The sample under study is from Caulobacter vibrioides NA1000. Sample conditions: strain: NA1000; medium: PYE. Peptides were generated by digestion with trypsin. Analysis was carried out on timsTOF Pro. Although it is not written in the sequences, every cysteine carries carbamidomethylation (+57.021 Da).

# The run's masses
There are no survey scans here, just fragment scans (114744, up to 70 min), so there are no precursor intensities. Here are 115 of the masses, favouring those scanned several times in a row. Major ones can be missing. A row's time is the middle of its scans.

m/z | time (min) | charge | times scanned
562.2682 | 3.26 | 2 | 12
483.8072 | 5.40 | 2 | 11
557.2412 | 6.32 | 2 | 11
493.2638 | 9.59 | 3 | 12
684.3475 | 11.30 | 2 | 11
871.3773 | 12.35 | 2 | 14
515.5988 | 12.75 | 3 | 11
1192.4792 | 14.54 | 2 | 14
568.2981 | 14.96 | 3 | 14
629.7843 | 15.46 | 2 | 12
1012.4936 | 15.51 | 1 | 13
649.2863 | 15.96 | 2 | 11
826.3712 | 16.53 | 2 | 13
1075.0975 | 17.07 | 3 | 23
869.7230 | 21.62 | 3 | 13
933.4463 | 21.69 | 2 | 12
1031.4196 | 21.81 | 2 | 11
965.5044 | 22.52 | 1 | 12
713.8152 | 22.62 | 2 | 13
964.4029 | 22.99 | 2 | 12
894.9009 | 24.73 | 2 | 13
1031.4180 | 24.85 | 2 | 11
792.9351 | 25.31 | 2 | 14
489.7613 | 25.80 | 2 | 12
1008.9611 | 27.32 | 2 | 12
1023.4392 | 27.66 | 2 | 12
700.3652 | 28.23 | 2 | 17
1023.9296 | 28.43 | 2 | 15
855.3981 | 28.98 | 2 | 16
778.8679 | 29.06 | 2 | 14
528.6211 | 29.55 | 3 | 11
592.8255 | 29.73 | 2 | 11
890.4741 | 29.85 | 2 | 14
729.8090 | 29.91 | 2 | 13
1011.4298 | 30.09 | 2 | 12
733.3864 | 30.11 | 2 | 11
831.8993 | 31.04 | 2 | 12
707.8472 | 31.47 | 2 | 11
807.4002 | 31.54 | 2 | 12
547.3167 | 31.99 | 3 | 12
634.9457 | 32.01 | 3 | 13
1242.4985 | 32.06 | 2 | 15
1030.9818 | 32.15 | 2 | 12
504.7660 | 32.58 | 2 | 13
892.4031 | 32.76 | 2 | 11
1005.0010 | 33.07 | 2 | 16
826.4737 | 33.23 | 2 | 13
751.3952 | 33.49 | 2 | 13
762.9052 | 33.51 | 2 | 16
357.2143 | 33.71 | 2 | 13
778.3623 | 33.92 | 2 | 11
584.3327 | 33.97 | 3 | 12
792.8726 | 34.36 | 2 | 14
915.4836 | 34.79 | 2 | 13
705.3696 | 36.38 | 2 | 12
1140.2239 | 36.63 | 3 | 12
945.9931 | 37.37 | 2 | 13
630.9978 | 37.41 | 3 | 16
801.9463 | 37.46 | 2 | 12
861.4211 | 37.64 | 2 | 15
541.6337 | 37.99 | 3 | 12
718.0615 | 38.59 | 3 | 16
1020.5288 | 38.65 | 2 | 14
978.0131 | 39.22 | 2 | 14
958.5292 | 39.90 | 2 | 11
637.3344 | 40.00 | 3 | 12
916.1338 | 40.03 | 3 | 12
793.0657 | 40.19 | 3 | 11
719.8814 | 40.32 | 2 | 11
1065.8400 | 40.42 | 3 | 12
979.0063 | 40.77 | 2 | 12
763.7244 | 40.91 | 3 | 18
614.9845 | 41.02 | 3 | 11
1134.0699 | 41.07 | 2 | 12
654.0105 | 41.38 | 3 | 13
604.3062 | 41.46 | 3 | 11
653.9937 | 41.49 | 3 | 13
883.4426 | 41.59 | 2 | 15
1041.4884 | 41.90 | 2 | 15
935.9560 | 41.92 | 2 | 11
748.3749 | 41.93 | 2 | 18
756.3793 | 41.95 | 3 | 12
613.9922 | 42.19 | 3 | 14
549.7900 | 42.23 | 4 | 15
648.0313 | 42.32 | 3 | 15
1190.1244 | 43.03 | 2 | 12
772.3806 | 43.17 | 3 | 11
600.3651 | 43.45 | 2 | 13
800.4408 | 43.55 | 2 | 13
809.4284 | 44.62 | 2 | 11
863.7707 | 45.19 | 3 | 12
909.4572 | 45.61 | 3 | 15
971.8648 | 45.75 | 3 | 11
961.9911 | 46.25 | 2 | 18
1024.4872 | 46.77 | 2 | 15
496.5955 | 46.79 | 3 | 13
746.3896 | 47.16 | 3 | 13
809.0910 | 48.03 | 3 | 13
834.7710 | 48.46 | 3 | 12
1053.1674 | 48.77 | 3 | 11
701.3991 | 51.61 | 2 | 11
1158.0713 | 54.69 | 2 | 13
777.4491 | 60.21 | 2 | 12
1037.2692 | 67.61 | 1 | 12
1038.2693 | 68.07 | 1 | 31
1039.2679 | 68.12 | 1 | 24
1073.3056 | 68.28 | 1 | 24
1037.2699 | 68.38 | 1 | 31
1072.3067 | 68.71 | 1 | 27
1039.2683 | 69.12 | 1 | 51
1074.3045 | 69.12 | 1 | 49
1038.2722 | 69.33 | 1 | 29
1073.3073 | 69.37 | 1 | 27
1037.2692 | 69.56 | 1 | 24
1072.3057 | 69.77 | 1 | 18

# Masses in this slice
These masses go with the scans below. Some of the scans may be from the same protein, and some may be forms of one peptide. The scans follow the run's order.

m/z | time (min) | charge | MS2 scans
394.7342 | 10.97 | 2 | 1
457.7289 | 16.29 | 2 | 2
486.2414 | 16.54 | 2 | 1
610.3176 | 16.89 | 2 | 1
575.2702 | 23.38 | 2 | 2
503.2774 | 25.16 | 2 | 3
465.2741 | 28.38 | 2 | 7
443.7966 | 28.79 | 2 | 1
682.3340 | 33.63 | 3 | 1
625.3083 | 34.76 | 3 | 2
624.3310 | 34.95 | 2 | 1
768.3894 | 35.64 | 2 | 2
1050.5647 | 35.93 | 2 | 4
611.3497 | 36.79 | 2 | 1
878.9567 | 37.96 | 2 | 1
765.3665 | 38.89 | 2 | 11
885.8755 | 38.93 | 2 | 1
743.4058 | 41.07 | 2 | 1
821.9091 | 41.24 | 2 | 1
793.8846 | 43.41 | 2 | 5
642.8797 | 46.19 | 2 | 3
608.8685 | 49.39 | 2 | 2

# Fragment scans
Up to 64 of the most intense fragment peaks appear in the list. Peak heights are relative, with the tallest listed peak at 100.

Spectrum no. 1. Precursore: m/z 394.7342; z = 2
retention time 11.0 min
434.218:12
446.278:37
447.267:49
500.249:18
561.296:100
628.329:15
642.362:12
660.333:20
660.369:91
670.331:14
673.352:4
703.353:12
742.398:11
Call: KVDISAR
Estimated probability: 0.98
Peak identities: 561.296 [y5] | 660.369 [y6] | 446.278 [y4] | 642.362 [y6-18]

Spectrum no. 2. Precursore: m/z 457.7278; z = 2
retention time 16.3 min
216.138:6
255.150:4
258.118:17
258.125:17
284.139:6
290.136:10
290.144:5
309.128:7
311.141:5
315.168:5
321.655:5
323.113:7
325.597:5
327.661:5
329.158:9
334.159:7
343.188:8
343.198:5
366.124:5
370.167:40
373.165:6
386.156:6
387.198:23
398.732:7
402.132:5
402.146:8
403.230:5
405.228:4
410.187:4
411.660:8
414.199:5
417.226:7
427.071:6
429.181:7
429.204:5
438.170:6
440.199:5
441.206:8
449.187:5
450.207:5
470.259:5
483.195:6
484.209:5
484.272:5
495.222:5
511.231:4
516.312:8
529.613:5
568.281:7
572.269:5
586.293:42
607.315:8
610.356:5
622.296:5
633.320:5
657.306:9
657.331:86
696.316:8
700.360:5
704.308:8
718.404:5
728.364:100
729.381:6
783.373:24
Call: WAAQAPDR
Estimated probability: 0.98
Peak identities: 728.364 [y7] | 657.331 [y6] | 586.293 [y5] | 370.167 [y3-17] | 387.198 [y3] | 258.125 [b2] | 329.158 [b3] | 441.206 [y4-17] | 568.281 [y5-18] | 290.144 [y2] | 440.199 [b4-17] | 511.231 [b5-17]

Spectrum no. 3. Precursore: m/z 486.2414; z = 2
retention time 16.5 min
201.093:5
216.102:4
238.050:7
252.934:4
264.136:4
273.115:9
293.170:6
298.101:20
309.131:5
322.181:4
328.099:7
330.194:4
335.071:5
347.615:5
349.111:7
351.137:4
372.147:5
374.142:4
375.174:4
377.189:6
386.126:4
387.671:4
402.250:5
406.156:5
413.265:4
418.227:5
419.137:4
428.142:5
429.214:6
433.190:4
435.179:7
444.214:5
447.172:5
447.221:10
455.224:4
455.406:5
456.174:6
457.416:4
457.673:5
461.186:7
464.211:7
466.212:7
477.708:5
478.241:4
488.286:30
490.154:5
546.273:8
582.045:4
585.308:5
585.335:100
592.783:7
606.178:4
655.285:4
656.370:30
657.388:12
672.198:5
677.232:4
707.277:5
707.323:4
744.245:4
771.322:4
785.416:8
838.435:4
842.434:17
Call: EGEAPDVVR
Estimated probability: 0.99
Peak identities: 585.335 [y5] | 488.286 [y4] | 656.370 [y6] | 298.101 [b3-18] | 842.434 [y8] | 785.416 [y7] | 293.170 [y5^2]

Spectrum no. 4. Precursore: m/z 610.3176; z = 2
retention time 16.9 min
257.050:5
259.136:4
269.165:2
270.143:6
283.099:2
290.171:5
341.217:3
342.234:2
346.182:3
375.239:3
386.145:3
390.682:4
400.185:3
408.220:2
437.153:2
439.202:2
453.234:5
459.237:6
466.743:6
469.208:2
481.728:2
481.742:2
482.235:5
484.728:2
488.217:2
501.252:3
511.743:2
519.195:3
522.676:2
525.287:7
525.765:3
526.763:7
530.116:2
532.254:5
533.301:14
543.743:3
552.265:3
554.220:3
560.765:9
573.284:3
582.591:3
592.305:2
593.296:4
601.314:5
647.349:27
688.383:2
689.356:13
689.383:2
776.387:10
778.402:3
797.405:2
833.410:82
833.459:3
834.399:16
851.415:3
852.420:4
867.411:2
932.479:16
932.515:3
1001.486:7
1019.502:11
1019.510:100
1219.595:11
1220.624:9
Call: TVSVGENGTTVR
Estimated probability: 0.99
Peak identities: 1019.510 [y10] | 833.410 [y8] | 647.349 [y6] | 932.479 [y9] | 533.301 [y5] | 776.387 [y7] | 270.143 [b3-18] | 466.743 [y9^2] | 601.314 [parent-18^2] | 400.185 [int VGEN] | 501.252 [y10-18^2] | 375.239 [y3] | 573.284 [b6]

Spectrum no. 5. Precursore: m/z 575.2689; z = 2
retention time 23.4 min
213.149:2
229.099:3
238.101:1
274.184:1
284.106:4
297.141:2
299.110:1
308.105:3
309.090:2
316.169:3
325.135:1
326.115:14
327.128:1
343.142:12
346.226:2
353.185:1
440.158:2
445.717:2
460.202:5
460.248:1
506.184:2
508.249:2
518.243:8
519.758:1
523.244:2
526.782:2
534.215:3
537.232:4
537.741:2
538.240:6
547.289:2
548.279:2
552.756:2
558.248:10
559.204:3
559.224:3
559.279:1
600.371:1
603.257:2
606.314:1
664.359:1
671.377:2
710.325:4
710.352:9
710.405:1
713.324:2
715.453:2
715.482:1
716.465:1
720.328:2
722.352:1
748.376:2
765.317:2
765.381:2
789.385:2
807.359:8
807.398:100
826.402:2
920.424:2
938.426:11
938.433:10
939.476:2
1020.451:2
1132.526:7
Call: NPMPYSDAVR
Estimated probability: 0.99
Peak identities: 807.398 [y7] | 326.115 [b3-17] | 343.142 [b3] | 938.433 [y8] | 710.352 [y6] | 518.243 [y9^2] | 534.215 [int PYSDA] | 229.099 [int PM] | 789.385 [y7-18] | 603.257 [b5] | 920.424 [y8-18] | 547.289 [y5] | 460.248 [y4] | 325.135 [b3-18] | 274.184 [y2]

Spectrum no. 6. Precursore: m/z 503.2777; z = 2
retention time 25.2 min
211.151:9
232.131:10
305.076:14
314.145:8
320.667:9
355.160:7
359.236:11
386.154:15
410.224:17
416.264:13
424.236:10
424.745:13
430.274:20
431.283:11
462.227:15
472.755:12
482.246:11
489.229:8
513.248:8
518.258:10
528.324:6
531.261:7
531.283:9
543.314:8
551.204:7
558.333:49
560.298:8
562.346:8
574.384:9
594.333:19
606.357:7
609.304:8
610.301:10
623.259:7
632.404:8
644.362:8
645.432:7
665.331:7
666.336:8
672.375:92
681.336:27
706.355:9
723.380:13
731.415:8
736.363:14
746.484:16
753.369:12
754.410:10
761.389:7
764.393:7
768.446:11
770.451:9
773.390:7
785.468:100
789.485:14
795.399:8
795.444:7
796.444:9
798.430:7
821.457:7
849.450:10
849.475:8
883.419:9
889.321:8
Call: GYINQALAR
Estimated probability: 0.99
Peak identities: 672.375 [y6] | 558.333 [y5] | 430.274 [y4] | 359.236 [y3] | 314.145 [int NQA]

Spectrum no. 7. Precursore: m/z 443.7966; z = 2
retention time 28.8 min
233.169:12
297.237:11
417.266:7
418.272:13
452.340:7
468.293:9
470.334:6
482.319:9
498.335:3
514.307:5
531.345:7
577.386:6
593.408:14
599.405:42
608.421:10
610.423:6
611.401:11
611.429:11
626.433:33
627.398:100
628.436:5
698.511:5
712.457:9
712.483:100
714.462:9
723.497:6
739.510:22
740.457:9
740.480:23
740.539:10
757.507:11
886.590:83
Call: FLRPLLK
Estimated probability: 0.99
Peak identities: 712.483 [a6] | 627.398 [b5] | 886.590 [parent] | 599.405 [a5] | 626.433 [y5] | 740.480 [b6] | 739.510 [y6] | 233.169 [a2] | 417.266 [b3] | 470.334 [y4] | 514.307 [b4]

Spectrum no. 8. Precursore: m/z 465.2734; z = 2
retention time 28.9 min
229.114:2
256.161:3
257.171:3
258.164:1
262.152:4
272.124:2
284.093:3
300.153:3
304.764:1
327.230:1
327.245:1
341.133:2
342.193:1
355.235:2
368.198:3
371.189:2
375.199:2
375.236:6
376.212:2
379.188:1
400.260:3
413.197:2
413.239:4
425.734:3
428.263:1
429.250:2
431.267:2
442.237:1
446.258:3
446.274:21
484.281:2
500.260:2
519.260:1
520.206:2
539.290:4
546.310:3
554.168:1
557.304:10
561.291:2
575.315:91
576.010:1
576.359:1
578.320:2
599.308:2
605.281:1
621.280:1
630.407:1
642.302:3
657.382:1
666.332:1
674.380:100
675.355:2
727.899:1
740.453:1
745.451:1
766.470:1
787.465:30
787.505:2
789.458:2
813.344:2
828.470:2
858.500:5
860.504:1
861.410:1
Call: AAIVEALSR
Estimated probability: 0.99
Peak identities: 674.380 [y6] | 575.315 [y5] | 787.465 [y7] | 446.274 [y4] | 557.304 [y5-18] | 375.236 [y3] | 858.500 [y8] | 413.239 [int AIVE] | 262.152 [y2] | 256.161 [b3] | 484.281 [b5] | 355.235 [b4] | 429.250 [y4-17] | 428.263 [y4-18]

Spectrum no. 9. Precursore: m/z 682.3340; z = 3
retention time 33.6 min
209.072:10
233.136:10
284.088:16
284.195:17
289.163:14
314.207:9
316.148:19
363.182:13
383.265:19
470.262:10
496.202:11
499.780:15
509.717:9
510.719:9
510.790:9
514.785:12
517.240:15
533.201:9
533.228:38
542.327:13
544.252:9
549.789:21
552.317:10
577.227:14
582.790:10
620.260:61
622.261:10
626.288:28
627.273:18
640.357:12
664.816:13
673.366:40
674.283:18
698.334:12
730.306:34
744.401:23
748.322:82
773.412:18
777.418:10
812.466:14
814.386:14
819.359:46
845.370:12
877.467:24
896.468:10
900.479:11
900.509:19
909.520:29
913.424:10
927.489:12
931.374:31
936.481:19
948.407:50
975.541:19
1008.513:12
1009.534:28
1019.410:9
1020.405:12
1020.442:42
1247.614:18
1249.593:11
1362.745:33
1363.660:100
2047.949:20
Call: VALVAADGESLAEAQSDADGR
Estimated probability: 0.90
Peak identities: 748.322 [y7] | 620.260 [y6] | 948.407 [y9] | 819.359 [y8] | 533.228 [y5] | 730.306 [y7-18] | 931.374 [y9-17] | 383.265 [b4] | 284.195 [b3] | 640.357 [b7]
Likely also present: LSDM(+15.99)GVAMGLQPK, charge 2, m/z 681.84; its peaks: 316.148 [b3] | 542.327 [y5] | 673.366 [y6] | 744.401 [y7] | 1249.593 [y12]

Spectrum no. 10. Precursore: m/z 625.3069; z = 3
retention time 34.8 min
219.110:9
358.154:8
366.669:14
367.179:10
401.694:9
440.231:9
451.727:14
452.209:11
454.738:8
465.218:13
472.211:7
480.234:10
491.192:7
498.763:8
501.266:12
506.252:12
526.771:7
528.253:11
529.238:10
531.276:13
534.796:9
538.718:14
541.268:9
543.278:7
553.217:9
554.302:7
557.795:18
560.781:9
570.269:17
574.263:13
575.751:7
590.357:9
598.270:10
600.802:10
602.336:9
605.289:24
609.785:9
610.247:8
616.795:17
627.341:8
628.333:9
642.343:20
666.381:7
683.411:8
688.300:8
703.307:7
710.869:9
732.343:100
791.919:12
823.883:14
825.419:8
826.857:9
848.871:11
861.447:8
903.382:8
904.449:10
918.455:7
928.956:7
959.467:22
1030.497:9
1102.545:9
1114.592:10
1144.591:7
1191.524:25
Call: VKGDELCLGGIGFTDHR
Estimated probability: 0.90
Peak identities: 732.343 [y6] | 959.467 [y9] | 642.343 [b6] | 616.795 [y11^2] | 451.727 [y8^2] | 823.883 [y15^2] | 506.252 [b10-18^2] | 528.253 [y4] | 480.234 [y9^2] | 401.694 [b7^2]

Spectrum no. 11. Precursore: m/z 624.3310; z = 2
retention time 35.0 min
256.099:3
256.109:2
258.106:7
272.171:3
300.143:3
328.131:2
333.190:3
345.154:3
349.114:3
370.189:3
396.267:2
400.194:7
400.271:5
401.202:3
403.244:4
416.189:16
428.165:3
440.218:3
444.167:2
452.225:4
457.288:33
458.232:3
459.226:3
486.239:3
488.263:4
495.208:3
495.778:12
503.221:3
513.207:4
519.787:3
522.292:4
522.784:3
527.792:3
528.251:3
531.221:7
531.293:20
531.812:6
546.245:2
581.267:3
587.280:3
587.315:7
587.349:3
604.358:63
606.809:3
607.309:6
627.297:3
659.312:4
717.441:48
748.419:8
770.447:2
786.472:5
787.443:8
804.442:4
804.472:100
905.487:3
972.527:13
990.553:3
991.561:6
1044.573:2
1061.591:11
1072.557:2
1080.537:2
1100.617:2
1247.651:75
Call: GEAWSLFGKPR
Estimated probability: 0.99
Peak identities: 804.472 [y7] | 1247.651 [parent] | 604.358 [y5] | 717.441 [y6] | 457.288 [y4] | 531.293 [y9^2] | 495.778 [y8^2] | 1061.591 [y9] | 787.443 [y7-17] | 258.106 [b3] | 531.221 [b5] | 587.315 [y10-17^2] | 400.271 [y3] | 786.472 [y7-18] | 513.207 [b5-18] | 522.292 [y9-18^2] | 990.553 [y8] | 503.221 [a5] | 345.154 [int AWS] | 522.784 [y9-17^2] | 333.190 [int FGK] | 272.171 [y2] | 1044.573 [y9-17]

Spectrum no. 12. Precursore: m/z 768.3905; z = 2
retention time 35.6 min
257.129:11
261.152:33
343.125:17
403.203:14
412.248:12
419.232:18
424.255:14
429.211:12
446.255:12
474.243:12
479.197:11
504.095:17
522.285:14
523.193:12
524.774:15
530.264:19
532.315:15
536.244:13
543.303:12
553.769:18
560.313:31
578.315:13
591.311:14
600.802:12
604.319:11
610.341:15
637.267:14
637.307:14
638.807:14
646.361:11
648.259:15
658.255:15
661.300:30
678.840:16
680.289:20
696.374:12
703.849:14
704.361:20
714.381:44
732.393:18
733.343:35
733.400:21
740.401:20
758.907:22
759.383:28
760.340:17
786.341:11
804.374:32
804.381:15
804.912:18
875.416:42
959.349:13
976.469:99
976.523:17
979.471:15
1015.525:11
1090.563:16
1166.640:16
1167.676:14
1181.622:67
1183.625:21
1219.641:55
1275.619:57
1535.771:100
Call: FLGELTAADVQESR
Estimated probability: 0.90
Peak identities: 1535.771 [parent] | 976.469 [y9] | 1275.619 [y12] | 714.381 [b7-18] | 875.416 [y8] | 733.343 [y6] | 560.313 [b5] | 759.383 [parent-18^2] | 732.393 [b7] | 532.315 [a5] | 804.381 [y7] | 600.802 [y11-18^2] | 429.211 [b4-18]

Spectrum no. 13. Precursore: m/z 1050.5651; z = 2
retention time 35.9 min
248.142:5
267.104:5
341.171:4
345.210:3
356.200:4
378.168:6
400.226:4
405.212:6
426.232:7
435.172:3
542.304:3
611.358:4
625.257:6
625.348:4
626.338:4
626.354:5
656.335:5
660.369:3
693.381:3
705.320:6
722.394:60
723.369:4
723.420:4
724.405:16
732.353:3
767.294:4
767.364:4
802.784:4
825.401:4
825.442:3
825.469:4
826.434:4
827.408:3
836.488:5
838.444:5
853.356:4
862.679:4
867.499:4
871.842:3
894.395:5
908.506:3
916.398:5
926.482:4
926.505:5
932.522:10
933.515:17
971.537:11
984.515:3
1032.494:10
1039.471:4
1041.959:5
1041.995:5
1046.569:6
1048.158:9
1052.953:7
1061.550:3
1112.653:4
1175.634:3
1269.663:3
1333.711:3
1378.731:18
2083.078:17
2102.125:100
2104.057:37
Call: ASGPISIQATGANPLPPAGGAPR
Estimated probability: 0.90
Peak identities: 722.394 [y8] | 1378.731 [b15] | 971.537 [y21^2] | 932.522 [y10] | 426.232 [b5] | 1046.569 [y11] | 926.505 [b10] | 626.354 [b7] | 400.226 [y4] | 625.348 [y7] | 825.442 [b9]

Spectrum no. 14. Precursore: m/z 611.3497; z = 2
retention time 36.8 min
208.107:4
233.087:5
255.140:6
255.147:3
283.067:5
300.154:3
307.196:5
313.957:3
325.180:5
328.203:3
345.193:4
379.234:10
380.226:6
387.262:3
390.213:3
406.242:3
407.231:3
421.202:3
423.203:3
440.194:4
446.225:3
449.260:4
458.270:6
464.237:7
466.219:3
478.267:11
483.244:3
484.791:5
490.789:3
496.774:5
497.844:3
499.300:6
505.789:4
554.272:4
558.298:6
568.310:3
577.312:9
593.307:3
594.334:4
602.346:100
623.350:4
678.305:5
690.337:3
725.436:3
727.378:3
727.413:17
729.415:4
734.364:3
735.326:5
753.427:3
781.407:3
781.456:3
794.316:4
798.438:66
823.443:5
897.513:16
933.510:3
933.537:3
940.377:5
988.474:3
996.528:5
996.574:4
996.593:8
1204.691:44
Call: QPVVADLNLPR
Estimated probability: 0.99
Peak identities: 602.346 [parent-18^2] | 798.438 [y7] | 727.413 [y6] | 897.513 [y8] | 478.267 [b5-17] | 996.593 [y9] | 499.300 [y4] | 449.260 [y8^2] | 208.107 [b2-18] | 300.154 [int ADL] | 781.407 [y7-17] | 406.242 [b4-18] | 255.147 [y2-17] | 407.231 [b4-17] | 933.510 [b9-17]

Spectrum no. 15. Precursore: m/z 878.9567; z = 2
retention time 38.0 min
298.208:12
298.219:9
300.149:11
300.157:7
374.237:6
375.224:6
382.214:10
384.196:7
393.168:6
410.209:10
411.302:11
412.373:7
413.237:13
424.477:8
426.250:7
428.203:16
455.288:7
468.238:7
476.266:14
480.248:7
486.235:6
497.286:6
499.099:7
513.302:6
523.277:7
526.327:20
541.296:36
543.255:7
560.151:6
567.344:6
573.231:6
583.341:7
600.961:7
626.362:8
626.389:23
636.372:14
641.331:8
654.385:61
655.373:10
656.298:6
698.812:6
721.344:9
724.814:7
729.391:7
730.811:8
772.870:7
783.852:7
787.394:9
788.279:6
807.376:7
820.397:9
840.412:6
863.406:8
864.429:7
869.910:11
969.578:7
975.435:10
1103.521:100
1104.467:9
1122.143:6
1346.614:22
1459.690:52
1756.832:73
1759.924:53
Call: ALILDGAPDAASGELTDK
Estimated probability: 0.90
Peak identities: 1103.521 [y11] | 654.385 [b7] | 1459.690 [y15] | 626.389 [a7] | 1346.614 [y14] | 526.327 [b5] | 476.266 [y4] | 636.372 [b7-18] | 298.208 [b3] | 411.302 [b4] | 721.344 [y15-18^2] | 820.397 [y8] | 300.157 [int GEL] | 455.288 [int LILD] | 543.255 [y11-18^2] | 583.341 [b6]

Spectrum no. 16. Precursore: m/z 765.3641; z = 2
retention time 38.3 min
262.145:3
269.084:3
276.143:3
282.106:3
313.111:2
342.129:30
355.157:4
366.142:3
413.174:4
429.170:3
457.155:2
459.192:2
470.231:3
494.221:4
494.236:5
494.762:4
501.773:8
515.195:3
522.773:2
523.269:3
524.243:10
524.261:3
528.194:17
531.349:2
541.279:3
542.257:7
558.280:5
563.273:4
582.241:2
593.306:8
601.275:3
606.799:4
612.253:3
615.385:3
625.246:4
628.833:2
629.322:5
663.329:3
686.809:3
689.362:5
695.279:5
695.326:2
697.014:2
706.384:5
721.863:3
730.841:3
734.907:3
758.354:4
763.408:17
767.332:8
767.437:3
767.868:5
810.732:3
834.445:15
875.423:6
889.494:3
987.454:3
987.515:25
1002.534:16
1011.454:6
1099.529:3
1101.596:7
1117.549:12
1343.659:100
Call: ADPEDPAAGLVFDGR
Estimated probability: 0.99
Peak identities: 1343.659 [y13] | 342.129 [int DPE] | 763.408 [y7] | 528.194 [b5] | 1002.534 [y10] | 834.445 [y8] | 1117.549 [y11] | 501.773 [y10^2] | 767.332 [b8] | 593.306 [y5] | 706.384 [y6] | 494.236 [y4] | 689.362 [y6-17] | 413.174 [b4] | 625.246 [b6] | 663.329 [y13-18^2] | 457.155 [int DPED]

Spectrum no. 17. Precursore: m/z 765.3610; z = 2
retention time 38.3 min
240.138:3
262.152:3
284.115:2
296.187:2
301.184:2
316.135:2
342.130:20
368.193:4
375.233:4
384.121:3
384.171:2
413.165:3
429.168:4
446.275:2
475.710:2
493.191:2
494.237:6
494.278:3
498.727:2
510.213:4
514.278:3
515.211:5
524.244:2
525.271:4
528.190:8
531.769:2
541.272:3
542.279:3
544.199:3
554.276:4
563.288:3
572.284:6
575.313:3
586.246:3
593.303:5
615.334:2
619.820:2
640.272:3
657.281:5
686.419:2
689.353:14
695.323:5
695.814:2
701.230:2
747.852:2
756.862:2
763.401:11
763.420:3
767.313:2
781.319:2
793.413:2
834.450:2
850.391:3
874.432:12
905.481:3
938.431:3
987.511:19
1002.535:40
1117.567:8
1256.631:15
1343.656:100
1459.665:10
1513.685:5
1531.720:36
Same precursor as scan 16 and at about the same time. The peaks in common include that scan's b5, y4, y5, y7, y8, y10, y11 and y13.
Call: ADPEDPAAGLVFDGR
Estimated probability: 0.99
Peak identities: 1343.656 [y13] | 1002.535 [y10] | 342.130 [int DPE] | 689.353 [y6-17] | 763.401 [y7] | 528.190 [b5] | 1117.567 [y11] | 494.237 [y4] | 593.303 [y5] | 905.481 [y9] | 413.165 [b4] | 767.313 [b8] | 834.450 [y8] | 756.862 [parent-17^2]

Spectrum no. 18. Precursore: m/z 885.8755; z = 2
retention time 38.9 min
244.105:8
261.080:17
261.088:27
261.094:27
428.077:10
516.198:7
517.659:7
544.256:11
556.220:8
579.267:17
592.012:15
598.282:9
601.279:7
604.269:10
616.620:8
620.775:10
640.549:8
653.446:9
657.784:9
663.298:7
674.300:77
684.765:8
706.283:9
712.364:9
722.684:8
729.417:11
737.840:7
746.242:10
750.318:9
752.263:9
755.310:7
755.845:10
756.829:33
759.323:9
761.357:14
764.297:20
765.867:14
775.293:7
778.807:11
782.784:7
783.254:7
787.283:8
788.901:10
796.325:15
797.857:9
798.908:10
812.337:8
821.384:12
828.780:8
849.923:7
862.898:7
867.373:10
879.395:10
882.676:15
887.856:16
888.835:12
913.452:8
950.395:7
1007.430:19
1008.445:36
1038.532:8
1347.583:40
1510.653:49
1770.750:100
Call: MEYPGWWASNEDASK
Estimated probability: 0.90
Peak identities: 674.300 [y12^2] | 1510.653 [y13] | 1347.583 [y12] | 261.088 [b2] | 764.297 [b6] | 1007.430 [y9] | 755.845 [y13^2] | 750.318 [y7] | 950.395 [b7] | 663.298 [y6]

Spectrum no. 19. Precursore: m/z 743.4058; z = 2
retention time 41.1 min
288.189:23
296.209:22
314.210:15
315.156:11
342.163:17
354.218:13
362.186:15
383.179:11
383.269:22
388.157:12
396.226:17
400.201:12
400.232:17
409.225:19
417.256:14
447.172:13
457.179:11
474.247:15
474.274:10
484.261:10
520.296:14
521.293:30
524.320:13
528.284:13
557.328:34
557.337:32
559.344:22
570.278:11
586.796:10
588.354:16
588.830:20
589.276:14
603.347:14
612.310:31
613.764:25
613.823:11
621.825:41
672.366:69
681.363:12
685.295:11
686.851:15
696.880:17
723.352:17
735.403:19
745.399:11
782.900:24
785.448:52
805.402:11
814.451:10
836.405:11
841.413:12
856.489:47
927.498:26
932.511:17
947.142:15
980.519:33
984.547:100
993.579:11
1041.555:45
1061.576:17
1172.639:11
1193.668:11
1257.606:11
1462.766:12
Call: LLSMGGAAIDPATIR
Estimated probability: 0.99
Peak identities: 984.547 [y10] | 672.366 [y6] | 785.448 [y7] | 856.489 [y8] | 1041.555 [y11] | 557.337 [y5] | 612.310 [b7-18] | 521.293 [y11^2] | 314.210 [b3] | 814.451 [b9] | 484.261 [b5-18]

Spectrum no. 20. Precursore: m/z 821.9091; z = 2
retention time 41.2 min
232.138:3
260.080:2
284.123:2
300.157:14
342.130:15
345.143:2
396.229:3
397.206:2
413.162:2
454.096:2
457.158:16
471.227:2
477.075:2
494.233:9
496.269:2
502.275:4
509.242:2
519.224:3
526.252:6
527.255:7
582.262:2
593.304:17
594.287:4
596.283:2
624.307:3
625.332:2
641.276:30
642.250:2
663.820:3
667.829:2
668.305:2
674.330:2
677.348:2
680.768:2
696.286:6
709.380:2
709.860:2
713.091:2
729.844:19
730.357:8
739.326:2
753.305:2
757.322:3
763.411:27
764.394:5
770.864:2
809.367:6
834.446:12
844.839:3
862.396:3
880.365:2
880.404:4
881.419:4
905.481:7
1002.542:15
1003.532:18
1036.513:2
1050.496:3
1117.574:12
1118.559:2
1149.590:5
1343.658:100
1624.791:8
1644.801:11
Against scan 16, the neutral mass is about 113.09 Da heavier. Shared peaks include that scan's y4, y5, y7, y8, y10, y11 and y13. Shifted by that mass: that scan's b4 to 526.252 (b5 here), b5 to 641.276 (b6 here), b8 to 880.404 (b9 here).
Call: LADPEDPAAGLVFDGR
Estimated probability: 0.99
Peak identities: 1343.658 [y13] | 641.276 [b6] | 763.411 [y7] | 729.844 [y14^2] | 593.304 [y5] | 457.158 [int DPED] | 1002.542 [y10] | 342.130 [int DPE] | 300.157 [b3] | 1117.574 [y11] | 834.446 [y8] | 494.233 [y4] | 905.481 [y9] | 809.367 [b8] | 526.252 [b5] | 1149.590 [b12] | 880.404 [b9] | 1050.496 [b11] | 663.820 [y13-17^2] | 232.138 [y2] | 862.396 [b9-18] | 397.206 [b4] | 284.123 [int ADP]

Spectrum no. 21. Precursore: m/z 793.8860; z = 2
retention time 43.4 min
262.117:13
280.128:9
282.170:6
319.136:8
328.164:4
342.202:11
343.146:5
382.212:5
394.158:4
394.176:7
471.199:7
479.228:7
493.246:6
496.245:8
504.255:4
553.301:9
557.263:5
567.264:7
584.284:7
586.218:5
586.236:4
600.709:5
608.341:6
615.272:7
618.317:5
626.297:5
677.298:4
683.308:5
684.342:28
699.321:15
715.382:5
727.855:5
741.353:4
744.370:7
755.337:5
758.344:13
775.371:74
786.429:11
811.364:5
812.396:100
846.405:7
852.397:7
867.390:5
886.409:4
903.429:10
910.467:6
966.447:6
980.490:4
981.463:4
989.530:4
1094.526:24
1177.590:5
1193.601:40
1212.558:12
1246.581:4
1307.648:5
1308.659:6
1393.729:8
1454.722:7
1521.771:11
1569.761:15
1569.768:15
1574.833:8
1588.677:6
Call: LLDPNMGAPANVNFGG
Estimated probability: 0.99
Peak identities: 812.396 [b8] | 775.371 [y8] | 1193.601 [b12] | 684.342 [b6] | 1094.526 [b11] | 262.117 [y3-18] | 758.344 [y8-17] | 342.202 [b3] | 903.429 [y10] | 280.128 [y3] | 553.301 [b5] | 846.405 [y9] | 471.199 [int PNMGA] | 1454.722 [b14] | 394.176 [y4] | 493.246 [y5] | 1308.659 [b13 isotope] | 343.146 [int PNM] | 382.212 [int PANV] | 1307.648 [b13] | 886.409 [y10-17] | 980.490 [b10] | 328.164 [int NVN] | 741.353 [b7]

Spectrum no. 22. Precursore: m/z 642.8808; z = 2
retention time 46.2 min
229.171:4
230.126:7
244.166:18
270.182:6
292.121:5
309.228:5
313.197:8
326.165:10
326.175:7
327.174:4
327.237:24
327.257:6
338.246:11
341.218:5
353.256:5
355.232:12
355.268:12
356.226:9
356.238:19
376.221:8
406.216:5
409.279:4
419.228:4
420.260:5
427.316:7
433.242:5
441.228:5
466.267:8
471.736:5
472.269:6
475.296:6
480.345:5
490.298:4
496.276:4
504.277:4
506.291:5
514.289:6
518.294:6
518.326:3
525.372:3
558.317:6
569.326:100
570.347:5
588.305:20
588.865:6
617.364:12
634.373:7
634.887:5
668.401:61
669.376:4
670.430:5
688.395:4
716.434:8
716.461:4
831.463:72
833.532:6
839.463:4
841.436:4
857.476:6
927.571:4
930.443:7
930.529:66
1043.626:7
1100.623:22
Call: ALGLVYVPIDPK
Estimated probability: 0.99
Peak identities: 569.326 [y5] | 831.463 [y7] | 930.529 [y8] | 668.401 [y6] | 327.237 [a4] | 1100.623 [y10] | 244.166 [y2] | 617.364 [b6] | 355.232 [b4] | 716.434 [b7] | 376.221 [int LVY] | 1043.626 [y9] | 634.373 [parent-17^2] | 270.182 [int GLV] | 472.269 [y4] | 433.242 [int GLVY]

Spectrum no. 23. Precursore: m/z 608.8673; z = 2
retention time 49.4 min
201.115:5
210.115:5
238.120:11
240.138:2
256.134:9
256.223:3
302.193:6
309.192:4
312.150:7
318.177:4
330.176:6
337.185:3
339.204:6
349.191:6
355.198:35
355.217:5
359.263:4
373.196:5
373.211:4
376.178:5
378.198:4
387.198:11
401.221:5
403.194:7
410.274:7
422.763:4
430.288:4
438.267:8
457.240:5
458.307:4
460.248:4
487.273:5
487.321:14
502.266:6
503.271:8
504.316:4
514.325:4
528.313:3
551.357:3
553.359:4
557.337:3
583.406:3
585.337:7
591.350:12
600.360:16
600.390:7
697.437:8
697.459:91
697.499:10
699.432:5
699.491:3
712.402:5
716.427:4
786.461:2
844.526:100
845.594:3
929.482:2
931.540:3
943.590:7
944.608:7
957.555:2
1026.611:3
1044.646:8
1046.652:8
Call: ATTVFPLGAVLK
Estimated probability: 0.99
Peak identities: 844.526 [y8] | 697.459 [y7] | 355.198 [b4-18] | 600.360 [parent-17^2] | 487.321 [y5] | 256.134 [b3-18] | 438.267 [int PLGAV] | 1044.646 [y10] | 943.590 [y9] | 339.204 [int PLGA] | 502.266 [b5-18] | 712.402 [b7-18] | 422.763 [y8^2] | 359.263 [y3] | 373.211 [b4] | 551.357 [int PLGAVL] | 957.555 [b10]

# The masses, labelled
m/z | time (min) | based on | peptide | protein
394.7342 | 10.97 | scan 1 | KVDISAR | Alpha2 macroglobulin domain-containing extracellular protein (A0A0H3CDR9)
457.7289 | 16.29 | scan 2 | WAAQAPDR | Feruloyl-CoA synthetase (A0A0H3C4G9)
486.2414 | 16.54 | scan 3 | EGEAPDVVR | Alpha2 macroglobulin domain-containing extracellular protein (A0A0H3CDR9)
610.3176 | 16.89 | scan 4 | TVSVGENGTTVR | Alpha2 macroglobulin domain-containing extracellular protein (A0A0H3CDR9)
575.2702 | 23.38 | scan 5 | NPMPYSDAVR | Feruloyl-CoA synthetase (A0A0H3C4G9)
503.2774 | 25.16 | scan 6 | GYINQALAR | Feruloyl-CoA synthetase (A0A0H3C4G9)
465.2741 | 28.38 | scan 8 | AAIVEALSR | Feruloyl-CoA synthetase (A0A0H3C4G9)
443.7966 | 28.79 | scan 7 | FLRPLLK | Alpha2 macroglobulin domain-containing extracellular protein (A0A0H3CDR9)
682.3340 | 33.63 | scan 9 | VALVAADGESLAEAQSDADGR | Alpha2 macroglobulin domain-containing extracellular protein (A0A0H3CDR9)
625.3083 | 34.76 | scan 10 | VKGDELCLGGIGFTDHR | Alpha2 macroglobulin domain-containing extracellular protein (A0A0H3CDR9)
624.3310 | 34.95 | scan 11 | GEAWSLFGKPR | Alpha2 macroglobulin domain-containing extracellular protein (A0A0H3CDR9)
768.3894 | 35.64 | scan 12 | FLGELTAADVQESR | Alpha2 macroglobulin domain-containing extracellular protein (A0A0H3CDR9)
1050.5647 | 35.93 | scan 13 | ASGPISIQATGANPLPPAGGAPR | Alpha2 macroglobulin domain-containing extracellular protein (A0A0H3CDR9)
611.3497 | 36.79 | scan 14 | QPVVADLNLPR | Alpha2 macroglobulin domain-containing extracellular protein (A0A0H3CDR9)
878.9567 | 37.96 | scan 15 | ALILDGAPDAASGELTDK | Feruloyl-CoA synthetase (A0A0H3C4G9)
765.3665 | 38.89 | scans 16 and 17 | ADPEDPAAGLVFDGR | Feruloyl-CoA synthetase (A0A0H3C4G9)
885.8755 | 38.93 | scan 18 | MEYPGWWASNEDASK | Alpha2 macroglobulin domain-containing extracellular protein (A0A0H3CDR9)
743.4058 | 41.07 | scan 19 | LLSMGGAAIDPATIR | Alpha2 macroglobulin domain-containing extracellular protein (A0A0H3CDR9)
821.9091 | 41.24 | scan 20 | LADPEDPAAGLVFDGR | Feruloyl-CoA synthetase (A0A0H3C4G9)
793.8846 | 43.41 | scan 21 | LLDPNMGAPANVNFGG | Alpha2 macroglobulin domain-containing extracellular protein (A0A0H3CDR9)
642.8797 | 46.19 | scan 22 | ALGLVYVPIDPK | Alpha2 macroglobulin domain-containing extracellular protein (A0A0H3CDR9)
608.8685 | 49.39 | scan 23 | ATTVFPLGAVLK | Alpha2 macroglobulin domain-containing extracellular protein (A0A0H3CDR9)

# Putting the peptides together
- Scans 1, 3, 4, 7, 9, 10, 11, 12, 13, 14, 18, 19, 21, 22 and 23: 15 peptides of Alpha2 macroglobulin domain-containing extracellular protein (CCNA_03686, A0A0H3CDR9). These scans cover residues 81-91, 154-170, 289-300, 368-388, 391-397, 573-579, 799-807, 847-858, 890-901, 979-994, 1061-1071, 1328-1342, 1482-1504, 1550-1564 and 1613-1626 of its 1686 residues.
- Scans 2, 5, 6, 8, 15, 16, 17 and 20: 7 peptides of Feruloyl-CoA synthetase (CCNA_00395, A0A0H3C4G9). These scans cover residues 34-43, 52-59, 445-460, 525-533 and 548-574 of its 596 residues.